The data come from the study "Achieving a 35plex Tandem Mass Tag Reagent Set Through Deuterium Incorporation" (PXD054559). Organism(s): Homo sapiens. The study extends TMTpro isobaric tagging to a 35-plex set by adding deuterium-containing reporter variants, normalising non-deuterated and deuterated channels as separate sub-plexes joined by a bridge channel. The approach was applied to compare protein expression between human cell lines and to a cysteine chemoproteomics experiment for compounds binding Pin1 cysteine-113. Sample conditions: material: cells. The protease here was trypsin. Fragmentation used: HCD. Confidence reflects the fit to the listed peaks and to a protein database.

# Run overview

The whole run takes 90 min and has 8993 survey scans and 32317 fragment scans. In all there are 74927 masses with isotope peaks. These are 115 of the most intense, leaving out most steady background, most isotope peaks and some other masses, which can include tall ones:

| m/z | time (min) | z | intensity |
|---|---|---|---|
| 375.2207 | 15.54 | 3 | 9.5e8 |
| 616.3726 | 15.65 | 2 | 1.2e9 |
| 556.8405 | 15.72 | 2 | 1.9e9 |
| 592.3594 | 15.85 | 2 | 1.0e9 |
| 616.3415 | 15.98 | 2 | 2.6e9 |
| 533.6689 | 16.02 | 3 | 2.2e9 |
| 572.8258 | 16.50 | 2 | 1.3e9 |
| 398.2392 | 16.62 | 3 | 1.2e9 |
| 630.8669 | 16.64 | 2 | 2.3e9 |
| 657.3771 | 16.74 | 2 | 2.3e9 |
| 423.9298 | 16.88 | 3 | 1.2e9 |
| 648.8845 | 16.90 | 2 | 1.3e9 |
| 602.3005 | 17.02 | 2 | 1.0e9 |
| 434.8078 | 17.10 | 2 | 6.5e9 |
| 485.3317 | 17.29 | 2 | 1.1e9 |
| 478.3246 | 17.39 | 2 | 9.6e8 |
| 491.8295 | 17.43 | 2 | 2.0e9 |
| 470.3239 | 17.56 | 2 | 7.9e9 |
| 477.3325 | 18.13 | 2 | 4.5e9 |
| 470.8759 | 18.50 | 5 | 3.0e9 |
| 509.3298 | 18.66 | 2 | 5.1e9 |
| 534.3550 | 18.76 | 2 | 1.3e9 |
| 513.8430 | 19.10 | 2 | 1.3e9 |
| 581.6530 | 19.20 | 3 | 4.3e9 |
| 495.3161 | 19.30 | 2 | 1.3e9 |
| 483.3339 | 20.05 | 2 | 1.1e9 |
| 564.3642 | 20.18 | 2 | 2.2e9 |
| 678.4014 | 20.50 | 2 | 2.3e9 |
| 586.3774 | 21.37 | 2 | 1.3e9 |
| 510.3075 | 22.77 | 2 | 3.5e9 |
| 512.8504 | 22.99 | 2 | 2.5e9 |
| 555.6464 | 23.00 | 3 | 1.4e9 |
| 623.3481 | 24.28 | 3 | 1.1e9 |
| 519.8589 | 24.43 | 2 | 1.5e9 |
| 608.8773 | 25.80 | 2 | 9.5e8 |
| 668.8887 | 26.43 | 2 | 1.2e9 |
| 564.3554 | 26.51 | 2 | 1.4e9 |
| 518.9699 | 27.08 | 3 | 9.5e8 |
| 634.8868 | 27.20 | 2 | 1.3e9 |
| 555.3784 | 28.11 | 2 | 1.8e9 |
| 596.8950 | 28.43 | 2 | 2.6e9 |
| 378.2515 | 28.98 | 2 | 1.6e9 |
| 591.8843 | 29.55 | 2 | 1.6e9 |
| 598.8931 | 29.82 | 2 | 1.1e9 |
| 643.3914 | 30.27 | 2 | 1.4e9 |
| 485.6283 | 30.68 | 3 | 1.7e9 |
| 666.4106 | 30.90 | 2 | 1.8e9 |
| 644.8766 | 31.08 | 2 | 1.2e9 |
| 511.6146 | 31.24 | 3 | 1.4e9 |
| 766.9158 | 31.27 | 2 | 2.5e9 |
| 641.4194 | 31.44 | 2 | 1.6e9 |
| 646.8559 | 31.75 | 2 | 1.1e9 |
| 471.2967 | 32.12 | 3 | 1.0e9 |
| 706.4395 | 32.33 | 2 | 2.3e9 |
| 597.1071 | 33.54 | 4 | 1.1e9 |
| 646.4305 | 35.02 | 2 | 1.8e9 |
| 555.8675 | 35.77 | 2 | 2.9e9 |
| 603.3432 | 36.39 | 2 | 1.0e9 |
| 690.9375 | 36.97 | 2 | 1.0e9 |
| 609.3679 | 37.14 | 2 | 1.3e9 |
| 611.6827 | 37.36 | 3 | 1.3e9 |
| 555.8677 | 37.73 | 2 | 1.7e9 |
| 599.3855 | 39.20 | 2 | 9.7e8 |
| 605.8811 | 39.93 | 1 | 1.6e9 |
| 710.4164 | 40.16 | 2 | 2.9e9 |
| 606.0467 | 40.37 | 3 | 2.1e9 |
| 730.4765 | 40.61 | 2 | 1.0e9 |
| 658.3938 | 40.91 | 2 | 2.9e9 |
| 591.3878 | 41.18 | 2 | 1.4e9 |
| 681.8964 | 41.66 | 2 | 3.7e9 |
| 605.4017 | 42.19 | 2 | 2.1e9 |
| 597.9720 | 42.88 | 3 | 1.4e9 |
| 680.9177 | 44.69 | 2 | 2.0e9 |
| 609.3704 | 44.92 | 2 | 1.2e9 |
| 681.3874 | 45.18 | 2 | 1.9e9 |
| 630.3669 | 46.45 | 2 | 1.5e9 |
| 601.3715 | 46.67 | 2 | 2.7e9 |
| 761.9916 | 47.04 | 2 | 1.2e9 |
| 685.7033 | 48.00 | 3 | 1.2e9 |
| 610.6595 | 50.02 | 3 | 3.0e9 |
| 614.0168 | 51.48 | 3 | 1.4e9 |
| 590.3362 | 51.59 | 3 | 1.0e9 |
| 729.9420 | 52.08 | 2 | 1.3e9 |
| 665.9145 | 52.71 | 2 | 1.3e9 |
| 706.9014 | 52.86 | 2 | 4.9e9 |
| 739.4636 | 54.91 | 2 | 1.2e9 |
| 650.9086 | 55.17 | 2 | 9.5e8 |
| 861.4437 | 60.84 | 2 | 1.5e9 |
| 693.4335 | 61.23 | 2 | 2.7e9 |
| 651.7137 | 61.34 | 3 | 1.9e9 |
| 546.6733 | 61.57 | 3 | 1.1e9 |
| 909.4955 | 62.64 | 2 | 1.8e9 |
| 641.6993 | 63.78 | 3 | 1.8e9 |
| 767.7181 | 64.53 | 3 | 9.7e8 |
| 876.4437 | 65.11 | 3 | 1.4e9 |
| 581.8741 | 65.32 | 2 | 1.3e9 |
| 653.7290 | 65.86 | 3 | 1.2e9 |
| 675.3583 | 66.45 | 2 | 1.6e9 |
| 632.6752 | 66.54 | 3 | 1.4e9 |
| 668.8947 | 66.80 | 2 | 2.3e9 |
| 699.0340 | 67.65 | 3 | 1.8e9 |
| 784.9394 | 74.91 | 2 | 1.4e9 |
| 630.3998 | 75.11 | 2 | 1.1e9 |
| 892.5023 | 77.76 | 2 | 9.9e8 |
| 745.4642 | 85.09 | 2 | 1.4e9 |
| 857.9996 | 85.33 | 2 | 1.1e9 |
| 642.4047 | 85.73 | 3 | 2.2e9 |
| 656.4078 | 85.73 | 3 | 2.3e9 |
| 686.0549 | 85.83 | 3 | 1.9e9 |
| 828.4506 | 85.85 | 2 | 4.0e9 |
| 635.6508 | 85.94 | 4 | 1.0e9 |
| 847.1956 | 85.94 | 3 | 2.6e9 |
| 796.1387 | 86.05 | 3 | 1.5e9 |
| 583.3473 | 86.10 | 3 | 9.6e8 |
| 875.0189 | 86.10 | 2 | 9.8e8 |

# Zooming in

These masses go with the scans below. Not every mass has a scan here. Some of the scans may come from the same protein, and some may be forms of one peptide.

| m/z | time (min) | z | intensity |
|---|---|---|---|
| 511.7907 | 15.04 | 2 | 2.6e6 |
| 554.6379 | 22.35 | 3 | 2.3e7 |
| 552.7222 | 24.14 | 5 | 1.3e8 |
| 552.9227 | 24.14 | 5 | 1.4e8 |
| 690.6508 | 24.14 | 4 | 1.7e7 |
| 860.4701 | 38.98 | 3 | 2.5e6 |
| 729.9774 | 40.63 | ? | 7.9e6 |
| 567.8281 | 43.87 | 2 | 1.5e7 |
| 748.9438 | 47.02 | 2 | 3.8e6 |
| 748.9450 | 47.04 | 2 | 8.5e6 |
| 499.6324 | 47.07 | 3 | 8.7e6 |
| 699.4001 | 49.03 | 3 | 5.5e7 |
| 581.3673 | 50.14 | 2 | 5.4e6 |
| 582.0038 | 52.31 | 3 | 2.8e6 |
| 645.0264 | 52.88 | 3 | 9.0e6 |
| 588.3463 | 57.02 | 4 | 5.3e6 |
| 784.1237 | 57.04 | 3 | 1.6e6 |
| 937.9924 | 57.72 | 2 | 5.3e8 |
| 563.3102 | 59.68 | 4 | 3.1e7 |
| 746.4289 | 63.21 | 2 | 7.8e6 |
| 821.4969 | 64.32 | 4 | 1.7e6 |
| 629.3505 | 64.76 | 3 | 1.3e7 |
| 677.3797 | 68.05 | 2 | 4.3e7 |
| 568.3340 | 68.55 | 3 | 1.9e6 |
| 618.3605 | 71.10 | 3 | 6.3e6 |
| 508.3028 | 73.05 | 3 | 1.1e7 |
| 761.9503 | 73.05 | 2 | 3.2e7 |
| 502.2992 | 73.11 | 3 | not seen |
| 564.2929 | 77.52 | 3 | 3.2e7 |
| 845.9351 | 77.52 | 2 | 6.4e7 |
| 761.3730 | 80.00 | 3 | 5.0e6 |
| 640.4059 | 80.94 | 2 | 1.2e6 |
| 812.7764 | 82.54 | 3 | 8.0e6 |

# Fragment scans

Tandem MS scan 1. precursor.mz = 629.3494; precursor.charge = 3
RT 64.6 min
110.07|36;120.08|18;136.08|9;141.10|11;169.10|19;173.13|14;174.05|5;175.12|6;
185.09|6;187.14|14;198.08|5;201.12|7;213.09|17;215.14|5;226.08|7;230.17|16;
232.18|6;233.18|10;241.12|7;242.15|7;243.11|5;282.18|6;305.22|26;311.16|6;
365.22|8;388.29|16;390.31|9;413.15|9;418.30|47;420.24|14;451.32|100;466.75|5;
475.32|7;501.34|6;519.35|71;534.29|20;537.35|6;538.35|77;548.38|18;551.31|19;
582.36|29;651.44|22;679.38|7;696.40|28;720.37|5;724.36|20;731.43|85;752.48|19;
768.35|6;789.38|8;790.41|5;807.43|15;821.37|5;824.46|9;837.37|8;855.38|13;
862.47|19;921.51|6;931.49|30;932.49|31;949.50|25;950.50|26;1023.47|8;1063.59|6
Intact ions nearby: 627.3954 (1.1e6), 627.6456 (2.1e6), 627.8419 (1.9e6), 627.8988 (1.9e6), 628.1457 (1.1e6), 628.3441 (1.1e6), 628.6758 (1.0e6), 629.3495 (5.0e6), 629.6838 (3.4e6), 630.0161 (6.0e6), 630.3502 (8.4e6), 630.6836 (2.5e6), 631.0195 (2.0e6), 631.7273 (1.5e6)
Likeliest peptide: (+304.21)-ITPDMSLQNMK(+304.21) (firm, 99%)
Source protein: RanBP2-like and GRIP domain-containing protein 3 (RGPD3, A6NKT7) (or a close relative)
Fragment assignments: 173.13 -> internal-SL-CO, 185.09 -> internal-PD-CO, 201.12 -> internal-SL, 213.09 -> internal-PD, 242.15 -> internal-LQ, 243.11 -> internal-QN, 305.22 -> cleaved tag, 390.31 -> a1, 418.30 -> b1, 451.32 -> y1, 501.34 -> b2-H2O, 519.35 -> b2, 582.36 -> y2, 679.38 -> y3-NH3, 696.40 -> y3, 731.43 -> b4, 807.43 -> y4-NH3, 824.46 -> y4, 862.47 -> b5, 921.51 -> a6, 931.49 -> b6-H2O, 932.49 -> b6-H2O isotope, 949.50 -> b6, 950.50 -> b6 isotope

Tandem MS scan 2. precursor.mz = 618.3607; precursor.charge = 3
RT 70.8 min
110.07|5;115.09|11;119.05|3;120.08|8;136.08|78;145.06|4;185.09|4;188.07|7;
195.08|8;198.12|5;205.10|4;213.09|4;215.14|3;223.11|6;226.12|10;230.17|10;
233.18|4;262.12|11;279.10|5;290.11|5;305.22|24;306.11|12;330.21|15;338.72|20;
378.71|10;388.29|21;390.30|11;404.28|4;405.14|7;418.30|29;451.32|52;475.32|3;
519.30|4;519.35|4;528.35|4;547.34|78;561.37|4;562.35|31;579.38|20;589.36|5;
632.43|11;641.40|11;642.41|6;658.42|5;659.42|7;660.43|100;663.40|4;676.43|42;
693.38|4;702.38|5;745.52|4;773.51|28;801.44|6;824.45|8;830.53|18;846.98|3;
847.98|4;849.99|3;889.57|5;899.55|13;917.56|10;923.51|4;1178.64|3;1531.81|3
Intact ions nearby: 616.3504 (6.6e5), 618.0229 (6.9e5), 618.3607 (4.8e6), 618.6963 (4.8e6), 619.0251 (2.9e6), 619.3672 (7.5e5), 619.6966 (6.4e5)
Likeliest peptide: (+304.21)-IELLGSYD(-18.01)PQK(+304.21) (fair, 75%) or (+304.21)-IELLGS(-18.01)YDPQK(+304.21) (speculative, 10%)
Source protein: Low molecular weight phosphotyrosine protein phosphatase (ACP1, P24666)
Fragment assignments, assuming the first: 136.08 -> immonium Y, 145.06 -> internal-GS, 195.08 -> internal-D(-18.01)P, 198.12 -> internal-PQ-CO, 226.12 -> internal-PQ, 305.22 -> cleaved tag, 330.21 -> y3-NH3^2, 338.72 -> y3^2, 378.71 -> y4-NH3^2, 390.30 -> a1, 405.14 -> internal-GSYD(-18.01), 418.30 -> b1, 451.32 -> y1, 519.35 -> a2, 547.34 -> b2, 561.37 -> y2-H2O, 562.35 -> y2-NH3, 579.38 -> y2, 632.43 -> a3, 642.41 -> b3-H2O, 658.42 -> y3-H2O, 660.43 -> b3, 676.43 -> y3, 745.52 -> a4, 773.51 -> b4, 830.53 -> b5, 889.57 -> a6, 899.55 -> b6-H2O, 917.56 -> b6

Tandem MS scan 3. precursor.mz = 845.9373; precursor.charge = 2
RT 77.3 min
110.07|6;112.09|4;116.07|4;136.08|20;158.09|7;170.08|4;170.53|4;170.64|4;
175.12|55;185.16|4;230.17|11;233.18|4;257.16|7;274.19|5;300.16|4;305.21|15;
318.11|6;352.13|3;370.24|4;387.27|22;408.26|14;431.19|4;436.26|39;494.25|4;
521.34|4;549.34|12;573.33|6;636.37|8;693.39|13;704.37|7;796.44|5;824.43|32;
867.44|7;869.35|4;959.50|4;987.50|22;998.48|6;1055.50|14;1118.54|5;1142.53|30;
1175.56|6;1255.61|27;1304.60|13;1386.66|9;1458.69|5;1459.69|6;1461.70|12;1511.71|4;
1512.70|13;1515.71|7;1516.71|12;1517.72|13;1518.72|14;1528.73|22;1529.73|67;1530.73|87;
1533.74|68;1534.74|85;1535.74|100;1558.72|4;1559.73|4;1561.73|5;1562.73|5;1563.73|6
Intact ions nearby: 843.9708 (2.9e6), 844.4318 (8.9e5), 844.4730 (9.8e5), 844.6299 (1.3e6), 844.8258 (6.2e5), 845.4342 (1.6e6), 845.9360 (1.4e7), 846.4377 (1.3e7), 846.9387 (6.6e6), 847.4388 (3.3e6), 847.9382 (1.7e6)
Likeliest peptide: (+304.21)-MISGMYMGELVR (firm, 99%)
Source protein: Hexokinase-2 (HK2, P52789)
Fragment assignments: 112.09 -> immonium R-NH3, 136.08 -> immonium Y, 158.09 -> y1-NH3, 175.12 -> y1, 257.16 -> y2-NH3, 274.19 -> y2, 300.16 -> internal-GEL, 305.21 -> cleaved tag, 318.11 -> internal-MGE, 352.13 -> internal-GMY, 370.24 -> y3-NH3, 387.27 -> y3, 408.26 -> a1, 431.19 -> internal-MGEL, 436.26 -> b1, 521.34 -> a2, 549.34 -> b2, 573.33 -> y5, 636.37 -> b3, 693.39 -> b4, 704.37 -> y6, 796.44 -> a5, 824.43 -> b5, 867.44 -> y7, 959.50 -> a6, 987.50 -> b6, 998.48 -> y8, 1055.50 -> y9, 1118.54 -> b7, 1142.53 -> y10, 1175.56 -> b8, 1255.61 -> y11, 1304.60 -> b9

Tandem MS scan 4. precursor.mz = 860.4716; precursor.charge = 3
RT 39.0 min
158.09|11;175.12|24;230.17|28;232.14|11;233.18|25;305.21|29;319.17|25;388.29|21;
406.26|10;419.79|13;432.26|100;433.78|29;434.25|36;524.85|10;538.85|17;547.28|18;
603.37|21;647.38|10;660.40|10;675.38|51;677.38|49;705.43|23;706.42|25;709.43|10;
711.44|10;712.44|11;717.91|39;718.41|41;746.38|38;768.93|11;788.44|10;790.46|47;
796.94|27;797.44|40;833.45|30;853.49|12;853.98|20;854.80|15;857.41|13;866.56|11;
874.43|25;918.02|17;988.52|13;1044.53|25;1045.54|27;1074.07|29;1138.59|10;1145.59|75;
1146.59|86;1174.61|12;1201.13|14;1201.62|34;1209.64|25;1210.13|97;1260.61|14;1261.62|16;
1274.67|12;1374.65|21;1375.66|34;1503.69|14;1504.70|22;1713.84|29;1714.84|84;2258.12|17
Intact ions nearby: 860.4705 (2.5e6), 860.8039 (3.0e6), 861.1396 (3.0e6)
Likeliest peptide: (+304.21)-EK(+304.21)PLENDTGLQAQDISGR (firm, 99%)
Source protein: RanBP2-like and GRIP domain-containing protein 3 (RGPD3, A6NKT7)
Fragment assignments: 158.09 -> y1-NH3, 175.12 -> y1, 232.14 -> y2, 305.21 -> cleaved tag, 319.17 -> y3, 406.26 -> a1, 432.26 -> y4, 433.78 -> b2^2, 434.25 -> b1, 538.85 -> b4^2, 547.28 -> y5, 603.37 -> b5^2, 660.40 -> b6^2, 717.91 -> b7^2, 718.41 -> b7^2 isotope, 746.38 -> y7, 788.44 -> b9-NH3^2, 796.94 -> b9^2, 797.44 -> b9^2 isotope, 853.49 -> b10^2, 853.98 -> b10^2 isotope, 854.80 -> p-NH3^3, 857.41 -> y16^2, 866.56 -> b2, 874.43 -> y8, 1044.53 -> y10, 1045.54 -> y10 isotope, 1145.59 -> y11, 1146.59 -> y11 isotope, 1260.61 -> y12, 1261.62 -> y12 isotope, 1374.65 -> y13, 1375.66 -> y13 isotope, 1503.69 -> y14, 1504.70 -> y14 isotope, 1713.84 -> y16

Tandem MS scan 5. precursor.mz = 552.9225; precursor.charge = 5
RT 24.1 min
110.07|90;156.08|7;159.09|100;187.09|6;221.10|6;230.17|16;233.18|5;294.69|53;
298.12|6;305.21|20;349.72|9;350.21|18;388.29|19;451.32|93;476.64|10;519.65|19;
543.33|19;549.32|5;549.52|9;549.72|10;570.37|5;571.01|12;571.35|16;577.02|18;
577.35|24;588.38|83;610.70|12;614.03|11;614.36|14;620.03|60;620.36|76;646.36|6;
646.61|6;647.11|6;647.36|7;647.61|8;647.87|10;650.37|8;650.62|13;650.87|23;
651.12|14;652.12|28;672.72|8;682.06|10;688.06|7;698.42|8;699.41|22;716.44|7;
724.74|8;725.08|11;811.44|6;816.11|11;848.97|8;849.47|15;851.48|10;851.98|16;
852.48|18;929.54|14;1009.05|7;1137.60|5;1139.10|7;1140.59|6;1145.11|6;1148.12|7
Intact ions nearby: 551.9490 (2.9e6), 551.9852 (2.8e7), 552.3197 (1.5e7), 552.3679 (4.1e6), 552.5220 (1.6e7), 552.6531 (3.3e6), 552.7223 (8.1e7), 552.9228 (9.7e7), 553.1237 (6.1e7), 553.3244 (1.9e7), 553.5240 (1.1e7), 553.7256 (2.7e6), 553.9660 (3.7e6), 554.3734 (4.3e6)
Likeliest peptide: (+304.21)-K(+304.21)K(+304.21)EEEATEWQHK(+304.21) isolated at M+1 (firm, 99%)
Source protein: Radixin (RDX, P35241)
Fragment assignments: 110.07 -> immonium H, 159.09 -> immonium W, 294.69 -> y2^2, 305.21 -> cleaved tag, 350.21 -> y3-NH3^2, 451.32 -> y1, 476.64 -> b4^3, 519.65 -> b5^3, 543.33 -> b6^3, 549.32 -> p-NH3^5, 549.52 -> p-NH3^5 isotope, 549.72 -> p-NH3^5 2nd isotope, 570.37 -> y2-H2O, 577.02 -> b7^3, 577.35 -> b7^3 isotope, 588.38 -> y2, 620.03 -> b8^3, 620.36 -> b8^3 isotope, 682.06 -> b9^3, 698.42 -> y3-H2O, 699.41 -> y3-NH3, 716.44 -> y3, 724.74 -> b10^3, 725.08 -> b10^3 isotope, 929.54 -> b8^2

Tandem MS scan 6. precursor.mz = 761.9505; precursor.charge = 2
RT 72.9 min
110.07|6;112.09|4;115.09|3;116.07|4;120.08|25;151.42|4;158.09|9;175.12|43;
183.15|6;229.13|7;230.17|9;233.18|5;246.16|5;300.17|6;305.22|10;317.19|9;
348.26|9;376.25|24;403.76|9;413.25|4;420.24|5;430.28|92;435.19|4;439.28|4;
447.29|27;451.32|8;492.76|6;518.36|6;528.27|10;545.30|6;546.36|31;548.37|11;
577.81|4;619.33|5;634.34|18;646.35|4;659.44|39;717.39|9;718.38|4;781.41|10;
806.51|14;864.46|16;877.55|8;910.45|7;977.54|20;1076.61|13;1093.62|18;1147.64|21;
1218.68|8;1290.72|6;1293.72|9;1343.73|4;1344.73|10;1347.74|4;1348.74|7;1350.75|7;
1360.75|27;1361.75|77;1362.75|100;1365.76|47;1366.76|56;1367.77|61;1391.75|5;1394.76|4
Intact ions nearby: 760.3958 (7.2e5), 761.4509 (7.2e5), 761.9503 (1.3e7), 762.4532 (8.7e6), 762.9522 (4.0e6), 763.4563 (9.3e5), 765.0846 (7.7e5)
Likeliest peptide: (+304.21)-AAVLFATDIAAR (firm, 99%)
Source protein: Probable ATP-dependent RNA helicase DDX10 (DDX10, Q13206)
Fragment assignments: 112.09 -> immonium R-NH3, 120.08 -> immonium F, 158.09 -> y1-NH3, 175.12 -> y1, 229.13 -> y2-NH3, 246.16 -> y2, 300.17 -> y3-NH3, 305.22 -> cleaved tag, 317.19 -> y3, 348.26 -> a1, 376.25 -> b1, 413.25 -> y4-NH3, 430.28 -> y4, 435.19 -> internal-FATD, 447.29 -> b2, 518.36 -> a3, 528.27 -> y5-NH3, 545.30 -> y5, 546.36 -> b3, 646.35 -> y6, 659.44 -> b4, 717.39 -> y7, 806.51 -> b5, 864.46 -> y8, 877.55 -> b6, 977.54 -> y9, 1076.61 -> y10, 1093.62 -> b8, 1147.64 -> y11

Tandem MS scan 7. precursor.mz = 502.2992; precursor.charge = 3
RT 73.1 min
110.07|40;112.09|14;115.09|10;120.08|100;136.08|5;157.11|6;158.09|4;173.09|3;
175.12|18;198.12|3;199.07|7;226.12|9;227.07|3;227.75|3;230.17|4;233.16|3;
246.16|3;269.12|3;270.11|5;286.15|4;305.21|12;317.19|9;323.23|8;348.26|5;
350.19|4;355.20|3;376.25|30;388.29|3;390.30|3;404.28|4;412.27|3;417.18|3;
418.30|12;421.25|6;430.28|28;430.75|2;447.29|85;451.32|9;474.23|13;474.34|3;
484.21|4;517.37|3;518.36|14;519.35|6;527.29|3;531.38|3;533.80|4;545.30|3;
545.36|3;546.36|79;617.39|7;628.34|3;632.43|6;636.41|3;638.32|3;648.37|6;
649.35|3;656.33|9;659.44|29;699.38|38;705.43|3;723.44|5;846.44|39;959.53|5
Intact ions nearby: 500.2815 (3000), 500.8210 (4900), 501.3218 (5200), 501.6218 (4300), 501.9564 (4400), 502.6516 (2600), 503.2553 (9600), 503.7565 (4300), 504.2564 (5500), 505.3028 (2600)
Against scan 6, the neutral mass is about 18.01 Da lighter. The peaks in common include that scan's b2, b3, b4, y1, y2, y3, y4 and y5. Moved by the same mass: that scan's y6 to 628.34, y7 to 699.38, y8 to 846.44, y9 to 959.53.
Likeliest peptide: (+304.21)-AAVLFAT(-18.01)DIAAR (fair, 80%) or (+304.21)-AAVLFATD(-18.01)IAAR (speculative, 5%)
Source protein: Probable ATP-dependent RNA helicase DDX10 (DDX10, Q13206)
Fragment assignments, assuming the first: 112.09 -> immonium R-NH3, 120.08 -> immonium F, 157.11 -> y1-H2O, 158.09 -> y1-NH3, 175.12 -> y1, 199.07 -> internal-T(-18.01)D, 246.16 -> y2, 270.11 -> internal-AT(-18.01)D, 305.21 -> cleaved tag, 317.19 -> y3, 348.26 -> a1, 350.19 -> y7^2, 376.25 -> b1, 412.27 -> y4-H2O, 417.18 -> internal-FAT(-18.01)D, 430.28 -> y4, 447.29 -> b2, 518.36 -> a3, 527.29 -> y5-H2O, 545.30 -> y5, 546.36 -> b3, 628.34 -> y6, 659.44 -> b4, 699.38 -> y7, 846.44 -> y8, 959.53 -> y9

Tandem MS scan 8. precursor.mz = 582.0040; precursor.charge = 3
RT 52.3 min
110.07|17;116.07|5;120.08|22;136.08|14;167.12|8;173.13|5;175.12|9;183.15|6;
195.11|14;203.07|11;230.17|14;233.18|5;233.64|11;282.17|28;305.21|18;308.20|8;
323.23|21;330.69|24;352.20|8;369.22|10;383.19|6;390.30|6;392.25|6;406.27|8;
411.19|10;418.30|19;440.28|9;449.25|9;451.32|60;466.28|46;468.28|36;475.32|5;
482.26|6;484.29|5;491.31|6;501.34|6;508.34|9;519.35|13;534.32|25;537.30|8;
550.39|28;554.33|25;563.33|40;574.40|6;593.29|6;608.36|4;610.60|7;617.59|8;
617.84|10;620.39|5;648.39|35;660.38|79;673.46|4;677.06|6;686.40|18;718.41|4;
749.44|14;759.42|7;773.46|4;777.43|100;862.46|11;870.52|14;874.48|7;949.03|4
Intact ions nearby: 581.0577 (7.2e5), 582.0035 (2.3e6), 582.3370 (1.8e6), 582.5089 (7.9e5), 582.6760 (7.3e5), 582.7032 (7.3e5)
Likeliest peptide: (+304.21)-LTEEPPLPPPPPR (firm, 99%)
Source protein: F-box/LRR-repeat protein 19 (FBXL19, Q6PCT2)
Fragment assignments: 167.12 -> internal-PP-CO, 175.12 -> y1, 195.11 -> internal-PP, 233.64 -> y4^2, 282.17 -> y5^2, 305.21 -> cleaved tag, 308.20 -> internal-PPL, 330.69 -> y6^2, 352.20 -> y3-NH3, 369.22 -> y3, 390.30 -> a1, 418.30 -> b1, 449.25 -> y4-NH3, 466.28 -> y4, 484.29 -> y9^2, 501.34 -> b2-H2O, 519.35 -> b2, 563.33 -> y5, 620.39 -> a3, 648.39 -> b3, 660.38 -> y6, 749.44 -> a4, 759.42 -> b4-H2O, 773.46 -> y7, 777.43 -> b4, 870.52 -> y8, 874.48 -> b5

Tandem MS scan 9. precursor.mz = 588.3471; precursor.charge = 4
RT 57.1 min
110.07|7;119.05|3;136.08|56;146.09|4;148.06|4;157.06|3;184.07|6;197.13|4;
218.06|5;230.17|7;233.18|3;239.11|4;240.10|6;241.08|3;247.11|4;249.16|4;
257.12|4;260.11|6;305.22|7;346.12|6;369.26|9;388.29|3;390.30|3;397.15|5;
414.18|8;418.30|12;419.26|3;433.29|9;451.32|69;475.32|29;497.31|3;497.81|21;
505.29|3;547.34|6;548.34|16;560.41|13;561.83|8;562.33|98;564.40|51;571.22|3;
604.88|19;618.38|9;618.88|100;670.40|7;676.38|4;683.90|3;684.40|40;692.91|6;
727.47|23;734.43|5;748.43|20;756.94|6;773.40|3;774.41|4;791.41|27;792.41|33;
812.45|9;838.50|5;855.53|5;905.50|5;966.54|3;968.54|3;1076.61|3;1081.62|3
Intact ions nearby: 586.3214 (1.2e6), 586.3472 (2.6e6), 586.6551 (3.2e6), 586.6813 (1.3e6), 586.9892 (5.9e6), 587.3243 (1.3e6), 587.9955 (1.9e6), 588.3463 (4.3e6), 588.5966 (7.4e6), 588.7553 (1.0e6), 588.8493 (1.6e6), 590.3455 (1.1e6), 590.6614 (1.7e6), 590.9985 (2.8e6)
Likeliest peptide: (+304.21)-K(+304.21)QEELMQQYLK(+304.21) (firm, 99%)
Source protein: Corepressor interacting with RBPJ 1 (CIR1, Q86X95)
Fragment assignments: 136.08 -> immonium Y, 257.12 -> internal-QQ, 260.11 -> internal-MQ, 305.22 -> cleaved tag, 369.26 -> b1^2, 433.29 -> b2^2, 451.32 -> y1, 497.81 -> b3^2, 562.33 -> b4^2, 564.40 -> y2, 618.88 -> b5^2, 684.40 -> b6^2, 727.47 -> y3, 748.43 -> b7^2, 812.45 -> b8^2, 838.50 -> y4-NH3, 855.53 -> y4

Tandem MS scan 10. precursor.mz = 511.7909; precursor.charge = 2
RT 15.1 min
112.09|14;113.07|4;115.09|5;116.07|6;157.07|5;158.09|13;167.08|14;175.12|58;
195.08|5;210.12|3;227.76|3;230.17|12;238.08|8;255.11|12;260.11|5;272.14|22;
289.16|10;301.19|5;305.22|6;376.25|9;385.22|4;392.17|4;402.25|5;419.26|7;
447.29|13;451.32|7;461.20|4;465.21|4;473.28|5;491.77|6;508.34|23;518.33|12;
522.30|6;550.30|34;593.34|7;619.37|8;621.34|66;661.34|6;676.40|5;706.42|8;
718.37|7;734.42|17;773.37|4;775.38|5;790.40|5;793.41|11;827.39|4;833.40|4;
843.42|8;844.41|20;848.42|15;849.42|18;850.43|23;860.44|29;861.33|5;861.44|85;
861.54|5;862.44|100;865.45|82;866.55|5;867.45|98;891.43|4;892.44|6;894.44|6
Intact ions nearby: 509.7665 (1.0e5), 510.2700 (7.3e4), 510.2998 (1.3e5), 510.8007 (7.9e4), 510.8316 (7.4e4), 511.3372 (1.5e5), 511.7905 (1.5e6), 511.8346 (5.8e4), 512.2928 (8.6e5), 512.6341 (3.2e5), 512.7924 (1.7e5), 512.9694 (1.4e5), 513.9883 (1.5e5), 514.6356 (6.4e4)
Likeliest peptide: (+304.21)-GGMAINR (firm, 99%)
Source protein: Bifunctional coenzyme A synthase (COASY, Q13057)
Fragment assignments: 112.09 -> immonium R-NH3, 158.09 -> y1-NH3, 175.12 -> y1, 260.11 -> internal-GMA, 272.14 -> y2-NH3, 289.16 -> y2, 305.22 -> cleaved tag, 385.22 -> y3-NH3, 402.25 -> y3, 419.26 -> b2, 473.28 -> y4, 522.30 -> a3, 550.30 -> b3, 593.34 -> a4, 621.34 -> b4, 661.34 -> y6, 706.42 -> a5, 734.42 -> b5

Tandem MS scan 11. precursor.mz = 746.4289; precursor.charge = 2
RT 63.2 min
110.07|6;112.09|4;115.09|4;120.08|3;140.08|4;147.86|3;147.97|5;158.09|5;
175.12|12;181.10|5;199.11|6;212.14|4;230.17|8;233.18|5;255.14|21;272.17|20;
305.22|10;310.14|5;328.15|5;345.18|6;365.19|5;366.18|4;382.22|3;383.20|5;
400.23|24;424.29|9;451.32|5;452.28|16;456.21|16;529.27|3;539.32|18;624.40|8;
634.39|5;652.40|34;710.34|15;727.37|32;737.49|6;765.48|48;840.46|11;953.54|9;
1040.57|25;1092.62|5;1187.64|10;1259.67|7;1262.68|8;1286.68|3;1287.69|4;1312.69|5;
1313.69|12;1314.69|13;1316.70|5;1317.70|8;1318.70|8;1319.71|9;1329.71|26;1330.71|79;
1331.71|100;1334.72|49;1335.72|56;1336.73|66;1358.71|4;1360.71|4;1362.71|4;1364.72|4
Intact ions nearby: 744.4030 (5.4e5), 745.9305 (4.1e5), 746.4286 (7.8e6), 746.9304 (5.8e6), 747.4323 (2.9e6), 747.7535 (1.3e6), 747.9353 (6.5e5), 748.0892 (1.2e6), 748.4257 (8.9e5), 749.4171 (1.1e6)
Likeliest peptide: (+304.21)-FSLLPTEQPR (firm, 99%)
Source protein: Adrenocortical dysplasia protein homolog (ACD, Q96AP0)
Fragment assignments: 112.09 -> immonium R-NH3, 120.08 -> immonium F, 158.09 -> y1-NH3, 175.12 -> y1, 255.14 -> y2-NH3, 272.17 -> y2, 305.22 -> cleaved tag, 310.14 -> internal-PTE-H2O, 328.15 -> internal-PTE, 382.22 -> y3-H2O, 383.20 -> y3-NH3, 400.23 -> y3, 424.29 -> a1, 452.28 -> b1, 456.21 -> internal-PTEQ, 529.27 -> y4, 539.32 -> b2, 624.40 -> a3, 634.39 -> b3-H2O, 652.40 -> b3, 710.34 -> y6-NH3, 727.37 -> y6, 737.49 -> a4, 765.48 -> b4, 840.46 -> y7, 953.54 -> y8, 1040.57 -> y9, 1092.62 -> b7

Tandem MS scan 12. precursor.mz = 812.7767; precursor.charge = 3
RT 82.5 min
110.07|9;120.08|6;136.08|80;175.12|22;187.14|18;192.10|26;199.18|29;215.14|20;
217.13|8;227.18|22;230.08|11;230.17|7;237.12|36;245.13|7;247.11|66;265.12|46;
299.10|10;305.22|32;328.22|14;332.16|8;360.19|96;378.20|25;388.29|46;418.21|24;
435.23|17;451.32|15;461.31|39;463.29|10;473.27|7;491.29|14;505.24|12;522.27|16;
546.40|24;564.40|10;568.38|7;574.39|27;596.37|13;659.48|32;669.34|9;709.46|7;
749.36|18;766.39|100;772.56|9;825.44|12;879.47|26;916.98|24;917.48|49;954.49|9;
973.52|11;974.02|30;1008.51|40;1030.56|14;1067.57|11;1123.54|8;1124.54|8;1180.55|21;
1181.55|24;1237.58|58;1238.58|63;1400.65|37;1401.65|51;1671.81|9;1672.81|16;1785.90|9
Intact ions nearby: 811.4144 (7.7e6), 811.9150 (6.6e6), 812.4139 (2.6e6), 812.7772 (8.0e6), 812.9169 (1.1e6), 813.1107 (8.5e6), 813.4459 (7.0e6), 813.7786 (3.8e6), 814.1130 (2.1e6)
Likeliest peptide: YTILIK(+304.21)YGGDEIPFSPYR (firm, 99%)
Source protein: Filamin-A (FLNA, P21333)
Fragment assignments: 120.08 -> immonium F, 136.08 -> immonium Y, 175.12 -> y1, 187.14 -> internal-TI-CO, 199.18 -> internal-IL-CO, 215.14 -> internal-TI, 217.13 -> internal-PF-CO, 227.18 -> internal-IL, 237.12 -> a2, 245.13 -> internal-PF, 247.11 -> b2-H2O, 265.12 -> b2, 305.22 -> cleaved tag, 328.22 -> internal-TIL, 332.16 -> internal-PFS, 360.19 -> b3-H2O, 378.20 -> b3, 418.21 -> y3-NH3, 435.23 -> y3, 463.29 -> a4, 473.27 -> b4-H2O, 491.29 -> b4, 505.24 -> y4-NH3, 522.27 -> y4, 546.40 -> internal-IK(+304.21), 568.38 -> internal-K(+304.21)Y-CO, 596.37 -> internal-K(+304.21)Y, 659.48 -> internal-LIK(+304.21), 669.34 -> y5, 709.46 -> internal-IK(+304.21)Y, 749.36 -> y6-NH3, 766.39 -> y6, 772.56 -> internal-ILIK(+304.21), 879.47 -> y7, 916.98 -> y13^2, 917.48 -> y13^2 isotope, 973.52 -> y14^2, 1008.51 -> y8, 1123.54 -> y9, 1124.54 -> y9 isotope, 1237.58 -> y11, 1238.58 -> y11 isotope, 1400.65 -> y12, 1401.65 -> y12 isotope

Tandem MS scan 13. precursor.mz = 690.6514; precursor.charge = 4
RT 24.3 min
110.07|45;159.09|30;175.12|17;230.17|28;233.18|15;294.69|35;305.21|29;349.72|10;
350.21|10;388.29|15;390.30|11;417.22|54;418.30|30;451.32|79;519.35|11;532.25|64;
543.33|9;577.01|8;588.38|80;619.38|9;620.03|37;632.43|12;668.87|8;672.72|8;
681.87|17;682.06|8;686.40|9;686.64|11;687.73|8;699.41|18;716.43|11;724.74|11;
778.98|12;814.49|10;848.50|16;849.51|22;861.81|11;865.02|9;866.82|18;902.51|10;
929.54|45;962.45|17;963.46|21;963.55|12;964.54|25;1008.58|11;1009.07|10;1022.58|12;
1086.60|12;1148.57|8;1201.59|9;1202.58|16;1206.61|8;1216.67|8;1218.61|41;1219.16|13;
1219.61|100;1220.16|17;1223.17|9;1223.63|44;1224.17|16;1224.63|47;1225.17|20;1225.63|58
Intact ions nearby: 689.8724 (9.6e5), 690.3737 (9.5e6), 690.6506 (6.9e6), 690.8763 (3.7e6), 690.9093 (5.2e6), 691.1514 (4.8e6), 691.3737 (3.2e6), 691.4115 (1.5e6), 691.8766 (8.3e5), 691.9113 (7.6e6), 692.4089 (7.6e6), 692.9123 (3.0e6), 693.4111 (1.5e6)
Likeliest peptide: (+304.21)-K(+304.21)K(+304.21)EEEATEWQHK(+304.21) (firm, 99%)
Source protein: Radixin (RDX, P35241)
Fragment assignments: 110.07 -> immonium H, 159.09 -> immonium W, 294.69 -> y2^2, 305.21 -> cleaved tag, 350.21 -> y3-NH3^2, 451.32 -> y1, 543.33 -> b6^3, 577.01 -> b7^3, 588.38 -> y2, 620.03 -> b8^3, 682.06 -> b9^3, 686.40 -> p-NH3^4, 686.64 -> p-NH3^4 isotope, 699.41 -> y3-NH3, 716.43 -> y3, 724.74 -> b10^3, 778.98 -> b5^2, 814.49 -> b6^2, 865.02 -> b7^2, 902.51 -> y4, 929.54 -> b8^2, 1022.58 -> b9^2, 1086.60 -> b10^2

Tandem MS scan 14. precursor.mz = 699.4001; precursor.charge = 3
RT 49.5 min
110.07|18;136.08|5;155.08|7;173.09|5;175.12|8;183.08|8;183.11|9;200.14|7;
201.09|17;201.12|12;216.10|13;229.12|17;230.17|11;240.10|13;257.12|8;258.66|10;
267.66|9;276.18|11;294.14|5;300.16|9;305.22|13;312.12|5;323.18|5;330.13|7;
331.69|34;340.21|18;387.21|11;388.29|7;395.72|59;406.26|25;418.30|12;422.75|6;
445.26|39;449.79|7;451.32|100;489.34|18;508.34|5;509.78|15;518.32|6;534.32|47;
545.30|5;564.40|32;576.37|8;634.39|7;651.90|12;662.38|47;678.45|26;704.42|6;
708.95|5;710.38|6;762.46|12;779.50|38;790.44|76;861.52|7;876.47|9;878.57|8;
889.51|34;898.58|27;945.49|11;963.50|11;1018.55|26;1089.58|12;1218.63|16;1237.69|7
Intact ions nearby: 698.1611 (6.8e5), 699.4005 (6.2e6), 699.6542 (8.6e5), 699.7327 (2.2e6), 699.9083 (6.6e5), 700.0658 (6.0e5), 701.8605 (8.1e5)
Likeliest peptide: (+304.21)-TQQQVEAEVTNIK(+304.21) (firm, 99%)
Source protein: COP9 signalosome complex subunit 7b (COPS7B, Q9H9Q2)
Fragment assignments: 173.09 -> internal-EA-CO, 183.08 -> internal-EA-H2O, 183.11 -> internal-VT-H2O, 201.09 -> internal-EA, 201.12 -> internal-VT, 216.10 -> internal-TN, 229.12 -> internal-VE, 257.12 -> internal-QQ, 300.16 -> internal-VEA, 305.22 -> cleaved tag, 312.12 -> internal-EAE-H2O, 330.13 -> internal-EAE, 406.26 -> b1, 451.32 -> y1, 534.32 -> b2, 564.40 -> y2, 634.39 -> a3, 662.38 -> b3, 678.45 -> y3, 779.50 -> y4, 790.44 -> b4, 861.52 -> a5, 878.57 -> y5, 889.51 -> b5, 1018.55 -> b6, 1089.58 -> b7, 1218.63 -> b8

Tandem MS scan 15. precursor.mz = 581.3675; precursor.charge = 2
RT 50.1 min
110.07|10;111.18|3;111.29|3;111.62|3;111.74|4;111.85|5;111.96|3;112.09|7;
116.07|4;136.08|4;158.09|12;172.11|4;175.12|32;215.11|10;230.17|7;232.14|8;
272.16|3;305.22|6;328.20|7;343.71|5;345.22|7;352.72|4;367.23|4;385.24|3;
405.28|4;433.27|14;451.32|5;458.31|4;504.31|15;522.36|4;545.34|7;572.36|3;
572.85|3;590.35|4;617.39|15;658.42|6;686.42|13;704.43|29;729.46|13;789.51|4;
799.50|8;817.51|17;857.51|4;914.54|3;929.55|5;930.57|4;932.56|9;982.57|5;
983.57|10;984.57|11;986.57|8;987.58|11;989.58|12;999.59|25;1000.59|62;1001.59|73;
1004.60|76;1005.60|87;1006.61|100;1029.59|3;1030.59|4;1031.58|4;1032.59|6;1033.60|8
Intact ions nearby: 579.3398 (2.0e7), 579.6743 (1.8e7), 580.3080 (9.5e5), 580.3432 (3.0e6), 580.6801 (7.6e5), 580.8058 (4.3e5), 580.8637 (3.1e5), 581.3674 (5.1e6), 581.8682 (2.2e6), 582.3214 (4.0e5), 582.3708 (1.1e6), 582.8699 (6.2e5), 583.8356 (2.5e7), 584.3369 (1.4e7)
Likeliest peptide: (+304.21)-QALSLLGR (firm, 99%)
Source protein: Mitogen-activated protein kinase 7 (MAPK7, Q13164)
Fragment assignments: 112.09 -> immonium R-NH3, 158.09 -> y1-NH3, 175.12 -> y1, 215.11 -> y2-NH3, 232.14 -> y2, 272.16 -> internal-ALS, 305.22 -> cleaved tag, 328.20 -> y3-NH3, 345.22 -> y3, 385.24 -> internal-ALSL, 405.28 -> a1, 433.27 -> b1, 458.31 -> y4, 504.31 -> b2, 545.34 -> y5, 572.36 -> p-H2O^2, 572.85 -> p-NH3^2, 617.39 -> b3, 658.42 -> y6, 686.42 -> b4-H2O, 704.43 -> b4, 729.46 -> y7, 789.51 -> a5, 799.50 -> b5-H2O, 817.51 -> b5

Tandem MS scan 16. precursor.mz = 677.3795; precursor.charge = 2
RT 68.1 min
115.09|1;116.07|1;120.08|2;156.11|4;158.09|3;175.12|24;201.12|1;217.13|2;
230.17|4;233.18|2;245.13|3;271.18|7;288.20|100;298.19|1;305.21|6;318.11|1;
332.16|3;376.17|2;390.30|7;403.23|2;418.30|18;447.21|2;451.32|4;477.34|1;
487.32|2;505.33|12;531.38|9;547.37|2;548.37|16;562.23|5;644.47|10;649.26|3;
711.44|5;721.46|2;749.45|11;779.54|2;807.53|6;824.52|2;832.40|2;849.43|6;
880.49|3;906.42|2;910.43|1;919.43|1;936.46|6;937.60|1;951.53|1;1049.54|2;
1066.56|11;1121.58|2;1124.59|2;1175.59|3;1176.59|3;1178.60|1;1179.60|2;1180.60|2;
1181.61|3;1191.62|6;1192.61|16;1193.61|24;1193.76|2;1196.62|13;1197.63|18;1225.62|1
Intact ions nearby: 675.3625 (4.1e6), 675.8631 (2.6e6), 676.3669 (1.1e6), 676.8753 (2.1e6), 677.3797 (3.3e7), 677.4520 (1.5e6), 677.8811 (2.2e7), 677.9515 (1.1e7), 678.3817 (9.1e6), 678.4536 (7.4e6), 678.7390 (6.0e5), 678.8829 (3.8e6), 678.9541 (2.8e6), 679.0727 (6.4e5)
Likeliest peptide: (+304.21)-LSPFMADIR (firm, 99%)
Source protein: Filamin-A (FLNA, P21333)
Fragment assignments: 120.08 -> immonium F, 158.09 -> y1-NH3, 175.12 -> y1, 217.13 -> internal-PF-CO, 245.13 -> internal-PF, 271.18 -> y2-NH3, 288.20 -> y2, 305.21 -> cleaved tag, 318.11 -> internal-MAD, 332.16 -> internal-SPF, 376.17 -> internal-PFM, 390.30 -> a1, 403.23 -> y3, 418.30 -> b1, 447.21 -> internal-PFMA, 477.34 -> a2, 487.32 -> b2-H2O, 505.33 -> b2, 562.23 -> internal-PFMAD, 721.46 -> a4, 749.45 -> b4, 832.40 -> y7-NH3, 849.43 -> y7, 880.49 -> b5, 919.43 -> y8-NH3, 936.46 -> y8, 951.53 -> b6, 1066.56 -> b7

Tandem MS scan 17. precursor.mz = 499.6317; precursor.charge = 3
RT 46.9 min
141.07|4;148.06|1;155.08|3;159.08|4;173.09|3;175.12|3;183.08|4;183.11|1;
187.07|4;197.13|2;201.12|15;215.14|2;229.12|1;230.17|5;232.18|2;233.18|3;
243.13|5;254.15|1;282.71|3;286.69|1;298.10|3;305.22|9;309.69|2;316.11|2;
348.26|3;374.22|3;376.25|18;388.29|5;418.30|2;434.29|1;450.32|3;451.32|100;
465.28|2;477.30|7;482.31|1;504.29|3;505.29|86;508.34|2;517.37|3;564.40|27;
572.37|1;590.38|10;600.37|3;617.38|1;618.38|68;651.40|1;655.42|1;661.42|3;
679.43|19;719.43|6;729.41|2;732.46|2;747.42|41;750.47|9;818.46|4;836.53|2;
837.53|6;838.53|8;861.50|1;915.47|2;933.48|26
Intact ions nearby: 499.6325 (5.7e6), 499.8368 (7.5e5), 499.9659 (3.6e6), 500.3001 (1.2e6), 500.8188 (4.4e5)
Likeliest peptide: (+304.21)-AELEADLK(+304.21) (firm, 99%)
Source protein: DNA topoisomerase 3-alpha (TOP3A, Q13472)
Fragment assignments: 159.08 -> internal-AD-CO, 187.07 -> internal-AD, 201.12 -> internal-DL-CO, 215.14 -> internal-EL-CO, 229.12 -> internal-DL, 243.13 -> internal-EL, 282.71 -> y2^2, 298.10 -> internal-EAD-H2O, 305.22 -> cleaved tag, 316.11 -> internal-EAD, 348.26 -> a1, 376.25 -> b1, 434.29 -> y1-NH3, 451.32 -> y1, 477.30 -> a2, 505.29 -> b2, 564.40 -> y2, 590.38 -> a3, 600.37 -> b3-H2O, 618.38 -> b3, 661.42 -> y3-H2O, 679.43 -> y3, 719.43 -> a4, 729.41 -> b4-H2O, 732.46 -> y4-H2O, 747.42 -> b4, 750.47 -> y4, 818.46 -> b5, 861.50 -> y5-H2O, 915.47 -> b6-H2O, 933.48 -> b6

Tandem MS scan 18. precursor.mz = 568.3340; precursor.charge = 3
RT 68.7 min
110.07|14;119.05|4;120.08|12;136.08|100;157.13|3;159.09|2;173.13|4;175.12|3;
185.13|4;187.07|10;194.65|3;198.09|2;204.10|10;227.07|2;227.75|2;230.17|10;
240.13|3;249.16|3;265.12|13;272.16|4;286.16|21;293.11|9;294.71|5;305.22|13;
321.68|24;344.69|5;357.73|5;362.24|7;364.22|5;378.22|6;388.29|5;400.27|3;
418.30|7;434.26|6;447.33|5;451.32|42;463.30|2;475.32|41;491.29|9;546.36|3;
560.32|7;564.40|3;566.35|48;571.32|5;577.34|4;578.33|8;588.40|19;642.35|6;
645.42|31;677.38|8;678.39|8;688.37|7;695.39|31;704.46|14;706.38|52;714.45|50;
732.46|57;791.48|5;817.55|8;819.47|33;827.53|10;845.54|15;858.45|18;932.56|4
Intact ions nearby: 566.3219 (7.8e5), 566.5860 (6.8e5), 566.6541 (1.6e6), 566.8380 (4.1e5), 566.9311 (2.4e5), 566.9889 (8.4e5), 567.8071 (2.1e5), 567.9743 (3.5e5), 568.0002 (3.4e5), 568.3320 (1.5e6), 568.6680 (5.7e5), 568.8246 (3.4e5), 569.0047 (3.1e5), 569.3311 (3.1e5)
Likeliest peptide: (+304.21)-GLLGSIYEDK(+304.21) (firm, 99%)
Source protein: Centrosomal protein of 164 kDa (CEP164, Q9UPV0)
Fragment assignments: 136.08 -> immonium Y, 265.12 -> internal-YE-CO, 293.11 -> internal-YE, 305.22 -> cleaved tag, 362.24 -> b1, 447.33 -> a2, 451.32 -> y1, 475.32 -> b2, 566.35 -> y2, 588.40 -> b3, 645.42 -> b4, 677.38 -> y3-H2O, 695.39 -> y3, 704.46 -> a5, 714.45 -> b5-H2O, 732.46 -> b5, 817.55 -> a6, 827.53 -> b6-H2O, 845.54 -> b6, 858.45 -> y4

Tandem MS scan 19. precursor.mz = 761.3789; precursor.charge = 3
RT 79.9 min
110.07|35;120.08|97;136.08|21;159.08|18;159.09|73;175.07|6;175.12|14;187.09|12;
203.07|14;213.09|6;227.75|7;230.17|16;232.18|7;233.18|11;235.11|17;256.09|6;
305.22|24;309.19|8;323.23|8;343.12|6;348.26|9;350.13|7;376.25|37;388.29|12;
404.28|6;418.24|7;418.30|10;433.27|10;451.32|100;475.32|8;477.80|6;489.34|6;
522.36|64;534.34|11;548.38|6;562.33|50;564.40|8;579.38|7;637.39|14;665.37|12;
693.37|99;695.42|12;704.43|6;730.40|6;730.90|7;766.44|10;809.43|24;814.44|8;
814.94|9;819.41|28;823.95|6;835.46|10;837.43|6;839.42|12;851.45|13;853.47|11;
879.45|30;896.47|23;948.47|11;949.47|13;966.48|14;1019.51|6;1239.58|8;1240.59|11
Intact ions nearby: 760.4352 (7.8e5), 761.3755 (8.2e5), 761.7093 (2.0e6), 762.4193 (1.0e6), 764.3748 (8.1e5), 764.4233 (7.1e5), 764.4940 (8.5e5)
Likeliest peptide: (+304.21)-AWMWSASDFSDGDAK(+304.21) (good, 90%)
Source protein: RanBP2-like and GRIP domain-containing protein 3 (RGPD3, A6NKT7) (or a close relative)
Fragment assignments: 120.08 -> immonium F, 159.08 -> internal-SA, 159.09 -> immonium W, 175.07 -> internal-SD-CO, 203.07 -> internal-SD, 235.11 -> internal-FS, 305.22 -> cleaved tag, 348.26 -> a1, 350.13 -> internal-SDF, 376.25 -> b1, 451.32 -> y1, 522.36 -> y2, 534.34 -> a2, 562.33 -> b2, 637.39 -> y3, 665.37 -> a3, 693.37 -> b3, 809.43 -> y5, 851.45 -> a4, 879.45 -> b4, 896.47 -> y6, 948.47 -> b5-H2O, 949.47 -> b5-H2O isotope, 966.48 -> b5, 1019.51 -> b6-H2O, 1239.58 -> b8, 1240.59 -> b8 isotope

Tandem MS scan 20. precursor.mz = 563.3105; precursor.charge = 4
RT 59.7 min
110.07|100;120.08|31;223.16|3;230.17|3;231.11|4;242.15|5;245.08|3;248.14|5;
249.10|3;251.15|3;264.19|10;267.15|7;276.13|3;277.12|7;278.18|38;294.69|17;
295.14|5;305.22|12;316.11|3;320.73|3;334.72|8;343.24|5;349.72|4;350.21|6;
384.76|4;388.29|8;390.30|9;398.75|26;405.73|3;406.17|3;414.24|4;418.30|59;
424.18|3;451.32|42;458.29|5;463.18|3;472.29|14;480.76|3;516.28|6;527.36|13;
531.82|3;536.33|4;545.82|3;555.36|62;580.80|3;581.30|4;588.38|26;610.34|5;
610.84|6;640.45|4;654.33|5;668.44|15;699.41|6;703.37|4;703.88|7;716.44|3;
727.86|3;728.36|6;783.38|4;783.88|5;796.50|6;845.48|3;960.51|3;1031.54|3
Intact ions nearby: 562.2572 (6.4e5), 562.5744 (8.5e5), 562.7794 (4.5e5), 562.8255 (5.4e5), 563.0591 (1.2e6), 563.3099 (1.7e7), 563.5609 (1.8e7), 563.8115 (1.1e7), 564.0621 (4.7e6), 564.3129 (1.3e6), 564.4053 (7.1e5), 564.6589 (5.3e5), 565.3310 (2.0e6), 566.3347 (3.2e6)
Likeliest peptide: (+304.21)-LHIQFFEADEQHK(+304.21) (firm, 99%)
Source protein: Protein phosphatase 1 regulatory subunit 21 (PPP1R21, Q6ZMI0)
Fragment assignments: 110.07 -> immonium H, 120.08 -> immonium F, 223.16 -> internal-HI-CO, 242.15 -> internal-IQ, 245.08 -> internal-DE, 248.14 -> internal-QF-CO, 251.15 -> internal-HI, 267.15 -> internal-FF-CO, 276.13 -> internal-QF, 277.12 -> internal-FE, 278.18 -> b2^2, 294.69 -> y2^2, 295.14 -> internal-FF, 305.22 -> cleaved tag, 316.11 -> internal-EAD, 334.72 -> b3^2, 350.21 -> y3-NH3^2, 390.30 -> a1, 398.75 -> b4^2, 406.17 -> internal-FFE-H2O, 414.24 -> y4-H2O^2, 418.30 -> b1, 424.18 -> internal-FFE, 451.32 -> y1, 463.18 -> internal-FEAD, 472.29 -> b5^2, 480.76 -> y5^2, 516.28 -> y6^2, 527.36 -> a2, 545.82 -> b6^2, 555.36 -> b2, 580.80 -> y7^2, 581.30 -> y7^2 isotope, 588.38 -> y2, 610.34 -> b7^2, 610.84 -> b7^2 isotope, 640.45 -> a3, 654.33 -> y8^2, 668.44 -> b3, 699.41 -> y3-NH3, 703.37 -> b9^2, 703.88 -> b9^2 isotope, 716.44 -> y3, 727.86 -> y9^2, 728.36 -> y9^2 isotope, 783.38 -> y10-NH3^2, 783.88 -> y10-NH3^2 isotope, 796.50 -> b4, 845.48 -> y4, 960.51 -> y5, 1031.54 -> y6

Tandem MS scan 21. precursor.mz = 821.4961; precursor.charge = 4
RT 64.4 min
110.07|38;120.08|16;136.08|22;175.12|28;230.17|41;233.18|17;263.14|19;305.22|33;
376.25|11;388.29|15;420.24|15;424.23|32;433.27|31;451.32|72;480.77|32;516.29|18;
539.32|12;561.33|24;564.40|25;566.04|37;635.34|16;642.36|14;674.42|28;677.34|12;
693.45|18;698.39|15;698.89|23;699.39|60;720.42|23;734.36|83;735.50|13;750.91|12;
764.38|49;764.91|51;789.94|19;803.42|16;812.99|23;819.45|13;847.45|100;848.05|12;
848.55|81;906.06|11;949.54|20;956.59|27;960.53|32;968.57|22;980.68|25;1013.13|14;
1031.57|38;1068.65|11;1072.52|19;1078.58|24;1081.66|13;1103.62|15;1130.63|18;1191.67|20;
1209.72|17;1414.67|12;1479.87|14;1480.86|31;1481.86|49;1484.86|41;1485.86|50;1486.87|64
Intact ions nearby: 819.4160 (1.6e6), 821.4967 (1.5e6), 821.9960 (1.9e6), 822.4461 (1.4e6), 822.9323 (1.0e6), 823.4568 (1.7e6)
Likeliest peptide: (+304.21)-DAGEGLLAVQITDPEGK(+304.21)PK(+304.21)K(+304.21) (good, 90%)
Source protein: Filamin-A (FLNA, P21333)
Fragment assignments: 305.22 -> cleaved tag, 420.24 -> b1, 451.32 -> y1, 566.04 -> y7^3, 677.34 -> b4, 734.36 -> b5, 735.50 -> y5^2, 819.45 -> a6, 847.45 -> b6, 848.55 -> y7^2, 906.06 -> y8^2, 956.59 -> y9^2, 960.53 -> b7, 980.68 -> y3, 1013.13 -> y10^2, 1031.57 -> b8, 1068.65 -> y11-NH3^2, 1130.63 -> b9, 1191.67 -> b18-H2O^2

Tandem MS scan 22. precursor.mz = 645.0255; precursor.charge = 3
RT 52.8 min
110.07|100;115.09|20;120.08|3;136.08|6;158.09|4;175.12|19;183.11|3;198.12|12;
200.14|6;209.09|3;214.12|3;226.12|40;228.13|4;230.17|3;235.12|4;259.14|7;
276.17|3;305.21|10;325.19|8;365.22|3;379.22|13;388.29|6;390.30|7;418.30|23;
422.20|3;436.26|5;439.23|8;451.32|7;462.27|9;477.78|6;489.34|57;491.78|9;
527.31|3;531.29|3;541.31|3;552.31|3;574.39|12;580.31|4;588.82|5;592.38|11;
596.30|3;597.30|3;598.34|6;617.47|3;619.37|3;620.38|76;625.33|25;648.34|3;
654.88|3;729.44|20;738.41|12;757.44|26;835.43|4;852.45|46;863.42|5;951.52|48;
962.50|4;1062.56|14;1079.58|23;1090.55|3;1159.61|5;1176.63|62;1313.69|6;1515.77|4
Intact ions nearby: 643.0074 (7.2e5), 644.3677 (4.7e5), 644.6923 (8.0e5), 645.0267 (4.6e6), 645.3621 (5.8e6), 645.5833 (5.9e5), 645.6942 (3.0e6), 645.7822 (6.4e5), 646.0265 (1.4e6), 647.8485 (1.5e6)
Likeliest peptide: (+304.21)-IAMHPQVNIYSVTR (firm, 99%)
Source protein: Fascin (FSCN1, Q16658)
Fragment assignments: 110.07 -> immonium H, 136.08 -> immonium Y, 158.09 -> y1-NH3, 175.12 -> y1, 198.12 -> internal-PQ-CO, 200.14 -> internal-QV-CO, 214.12 -> internal-VN, 226.12 -> internal-PQ, 228.13 -> internal-QV, 235.12 -> internal-HP, 259.14 -> y2-NH3, 276.17 -> y2, 305.21 -> cleaved tag, 325.19 -> internal-PQV, 379.22 -> b4^2, 390.30 -> a1, 418.30 -> b1, 439.23 -> internal-PQVN, 462.27 -> y4, 489.34 -> b2, 491.78 -> b6^2, 531.29 -> y9-H2O^2, 541.31 -> b7^2, 552.31 -> internal-PQVNI, 580.31 -> y10-NH3^2, 588.82 -> y10^2, 592.38 -> a3, 598.34 -> b8^2, 620.38 -> b3, 625.33 -> y5, 648.34 -> y11-H2O^2, 654.88 -> b9^2, 729.44 -> a4, 738.41 -> y6, 757.44 -> b4, 835.43 -> y7-NH3, 852.45 -> y7, 951.52 -> y8, 1062.56 -> y9-NH3, 1079.58 -> y9, 1159.61 -> y10-NH3, 1176.63 -> y10, 1313.69 -> y11, 1515.77 -> y13

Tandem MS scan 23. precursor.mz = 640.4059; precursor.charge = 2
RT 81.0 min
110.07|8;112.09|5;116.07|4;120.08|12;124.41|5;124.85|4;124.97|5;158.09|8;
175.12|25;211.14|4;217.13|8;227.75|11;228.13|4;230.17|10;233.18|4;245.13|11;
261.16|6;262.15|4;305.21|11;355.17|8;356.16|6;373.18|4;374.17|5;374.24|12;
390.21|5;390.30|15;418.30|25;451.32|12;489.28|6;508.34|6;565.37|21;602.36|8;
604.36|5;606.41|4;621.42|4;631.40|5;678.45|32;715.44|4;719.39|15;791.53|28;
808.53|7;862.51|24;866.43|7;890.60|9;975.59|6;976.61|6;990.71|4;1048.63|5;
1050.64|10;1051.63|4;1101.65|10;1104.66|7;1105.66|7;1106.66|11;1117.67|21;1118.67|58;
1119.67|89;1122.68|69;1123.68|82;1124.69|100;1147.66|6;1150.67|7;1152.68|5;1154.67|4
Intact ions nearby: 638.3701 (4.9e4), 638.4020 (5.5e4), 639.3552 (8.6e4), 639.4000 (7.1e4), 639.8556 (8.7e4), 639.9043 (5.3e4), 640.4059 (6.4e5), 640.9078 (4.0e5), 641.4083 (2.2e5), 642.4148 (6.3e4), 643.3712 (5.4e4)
Likeliest peptide: (+304.21)-IFLLVQSR (firm, 99%)
Source protein: Keratinocyte-associated transmembrane protein 2 (KCT2, Q8NC54) (or a close relative)
Fragment assignments: 112.09 -> immonium R-NH3, 120.08 -> immonium F, 158.09 -> y1-NH3, 175.12 -> y1, 245.13 -> y2-NH3, 262.15 -> y2, 305.21 -> cleaved tag, 373.18 -> y3-NH3, 374.24 -> internal-FLL, 390.21 -> y3, 390.30 -> a1, 418.30 -> b1, 489.28 -> y4, 565.37 -> b2, 602.36 -> y5, 631.40 -> p-H2O^2, 678.45 -> b3, 715.44 -> y6, 791.53 -> b4, 862.51 -> y7, 890.60 -> b5

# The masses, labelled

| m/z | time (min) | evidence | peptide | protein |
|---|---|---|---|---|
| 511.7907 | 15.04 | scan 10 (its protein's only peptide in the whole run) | (+304.21)-GGMAINR | COASY (rests on one peptide) |
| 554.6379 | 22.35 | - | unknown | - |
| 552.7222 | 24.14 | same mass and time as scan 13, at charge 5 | (+304.21)-K(+304.21)K(+304.21)EEEATEWQHK(+304.21) | RDX |
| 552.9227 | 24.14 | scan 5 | (+304.21)-K(+304.21)K(+304.21)EEEATEWQHK(+304.21) isolated at M+1 | RDX |
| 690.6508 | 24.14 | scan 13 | (+304.21)-K(+304.21)K(+304.21)EEEATEWQHK(+304.21) | RDX |
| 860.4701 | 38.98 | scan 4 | (+304.21)-EK(+304.21)PLENDTGLQAQDISGR | RGPD3 |
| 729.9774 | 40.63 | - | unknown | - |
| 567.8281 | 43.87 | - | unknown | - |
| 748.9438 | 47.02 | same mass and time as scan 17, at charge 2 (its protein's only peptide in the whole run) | (+304.21)-AELEADLK(+304.21) | TOP3A (rests on one peptide) |
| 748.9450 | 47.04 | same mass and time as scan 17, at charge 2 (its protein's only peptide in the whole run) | (+304.21)-AELEADLK(+304.21) | TOP3A (rests on one peptide) |
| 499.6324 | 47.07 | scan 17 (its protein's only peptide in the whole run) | (+304.21)-AELEADLK(+304.21) | TOP3A (rests on one peptide) |
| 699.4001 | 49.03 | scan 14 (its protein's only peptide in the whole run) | (+304.21)-TQQQVEAEVTNIK(+304.21) | COPS7B (rests on one peptide) |
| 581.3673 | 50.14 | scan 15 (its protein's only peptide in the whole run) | (+304.21)-QALSLLGR | MAPK7 (rests on one peptide) |
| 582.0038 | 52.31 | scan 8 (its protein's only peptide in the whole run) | (+304.21)-LTEEPPLPPPPPR | FBXL19 (rests on one peptide) |
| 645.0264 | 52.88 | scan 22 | (+304.21)-IAMHPQVNIYSVTR | FSCN1 |
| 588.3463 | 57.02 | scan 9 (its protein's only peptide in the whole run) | (+304.21)-K(+304.21)QEELMQQYLK(+304.21) | CIR1 (rests on one peptide) |
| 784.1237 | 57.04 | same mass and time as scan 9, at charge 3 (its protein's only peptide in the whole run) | (+304.21)-K(+304.21)QEELMQQYLK(+304.21) | CIR1 (rests on one peptide) |
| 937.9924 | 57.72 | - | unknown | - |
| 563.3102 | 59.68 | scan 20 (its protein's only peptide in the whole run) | (+304.21)-LHIQFFEADEQHK(+304.21) | PPP1R21 (rests on one peptide) |
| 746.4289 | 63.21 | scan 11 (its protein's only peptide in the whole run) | (+304.21)-FSLLPTEQPR | ACD (rests on one peptide) |
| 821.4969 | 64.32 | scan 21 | (+304.21)-DAGEGLLAVQITDPEGK(+304.21)PK(+304.21)K(+304.21) | FLNA |
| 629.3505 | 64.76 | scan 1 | (+304.21)-ITPDMSLQNMK(+304.21) | RGPD3 (or a close relative) |
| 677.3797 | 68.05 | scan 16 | (+304.21)-LSPFMADIR | FLNA |
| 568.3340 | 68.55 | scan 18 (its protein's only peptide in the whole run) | (+304.21)-GLLGSIYEDK(+304.21) | CEP164 (rests on one peptide) |
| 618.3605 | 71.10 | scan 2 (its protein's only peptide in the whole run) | (+304.21)-IELLGSYD(-18.01)PQK(+304.21) (site uncertain) | ACP1 (rests on one peptide) |
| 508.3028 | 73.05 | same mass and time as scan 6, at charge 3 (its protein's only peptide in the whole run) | (+304.21)-AAVLFATDIAAR | DDX10 (rests on one peptide) |
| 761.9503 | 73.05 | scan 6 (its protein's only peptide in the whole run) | (+304.21)-AAVLFATDIAAR | DDX10 (rests on one peptide) |
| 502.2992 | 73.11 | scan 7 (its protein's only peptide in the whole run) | (+304.21)-AAVLFAT(-18.01)DIAAR (site uncertain) | DDX10 (rests on one peptide) |
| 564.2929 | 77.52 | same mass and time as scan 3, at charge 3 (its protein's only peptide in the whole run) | (+304.21)-MISGMYMGELVR | HK2 (rests on one peptide) |
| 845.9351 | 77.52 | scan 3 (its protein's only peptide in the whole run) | (+304.21)-MISGMYMGELVR | HK2 (rests on one peptide) |
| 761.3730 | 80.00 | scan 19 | (+304.21)-AWMWSASDFSDGDAK(+304.21) | RGPD3 (or a close relative) |
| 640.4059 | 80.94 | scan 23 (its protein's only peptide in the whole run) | (+304.21)-IFLLVQSR | KCT2 (or a close relative) (rests on one peptide) |
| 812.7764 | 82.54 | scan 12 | YTILIK(+304.21)YGGDEIPFSPYR | FLNA |

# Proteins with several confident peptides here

- Scans 1, 4 and 19: 3 peptides of RanBP2-like and GRIP domain-containing protein 3 (RGPD3, A6NKT7). These scans cover residues 938-955, 1129-1143 and 1411-1421 of its 1758 residues. 2 of the peptides could also come from a close relative.
- Scans 12, 16 and 21: 3 peptides of Filamin-A (FLNA, P21333). These scans cover residues 656-664, 1574-1593 and 1616-1633 of its 2647 residues.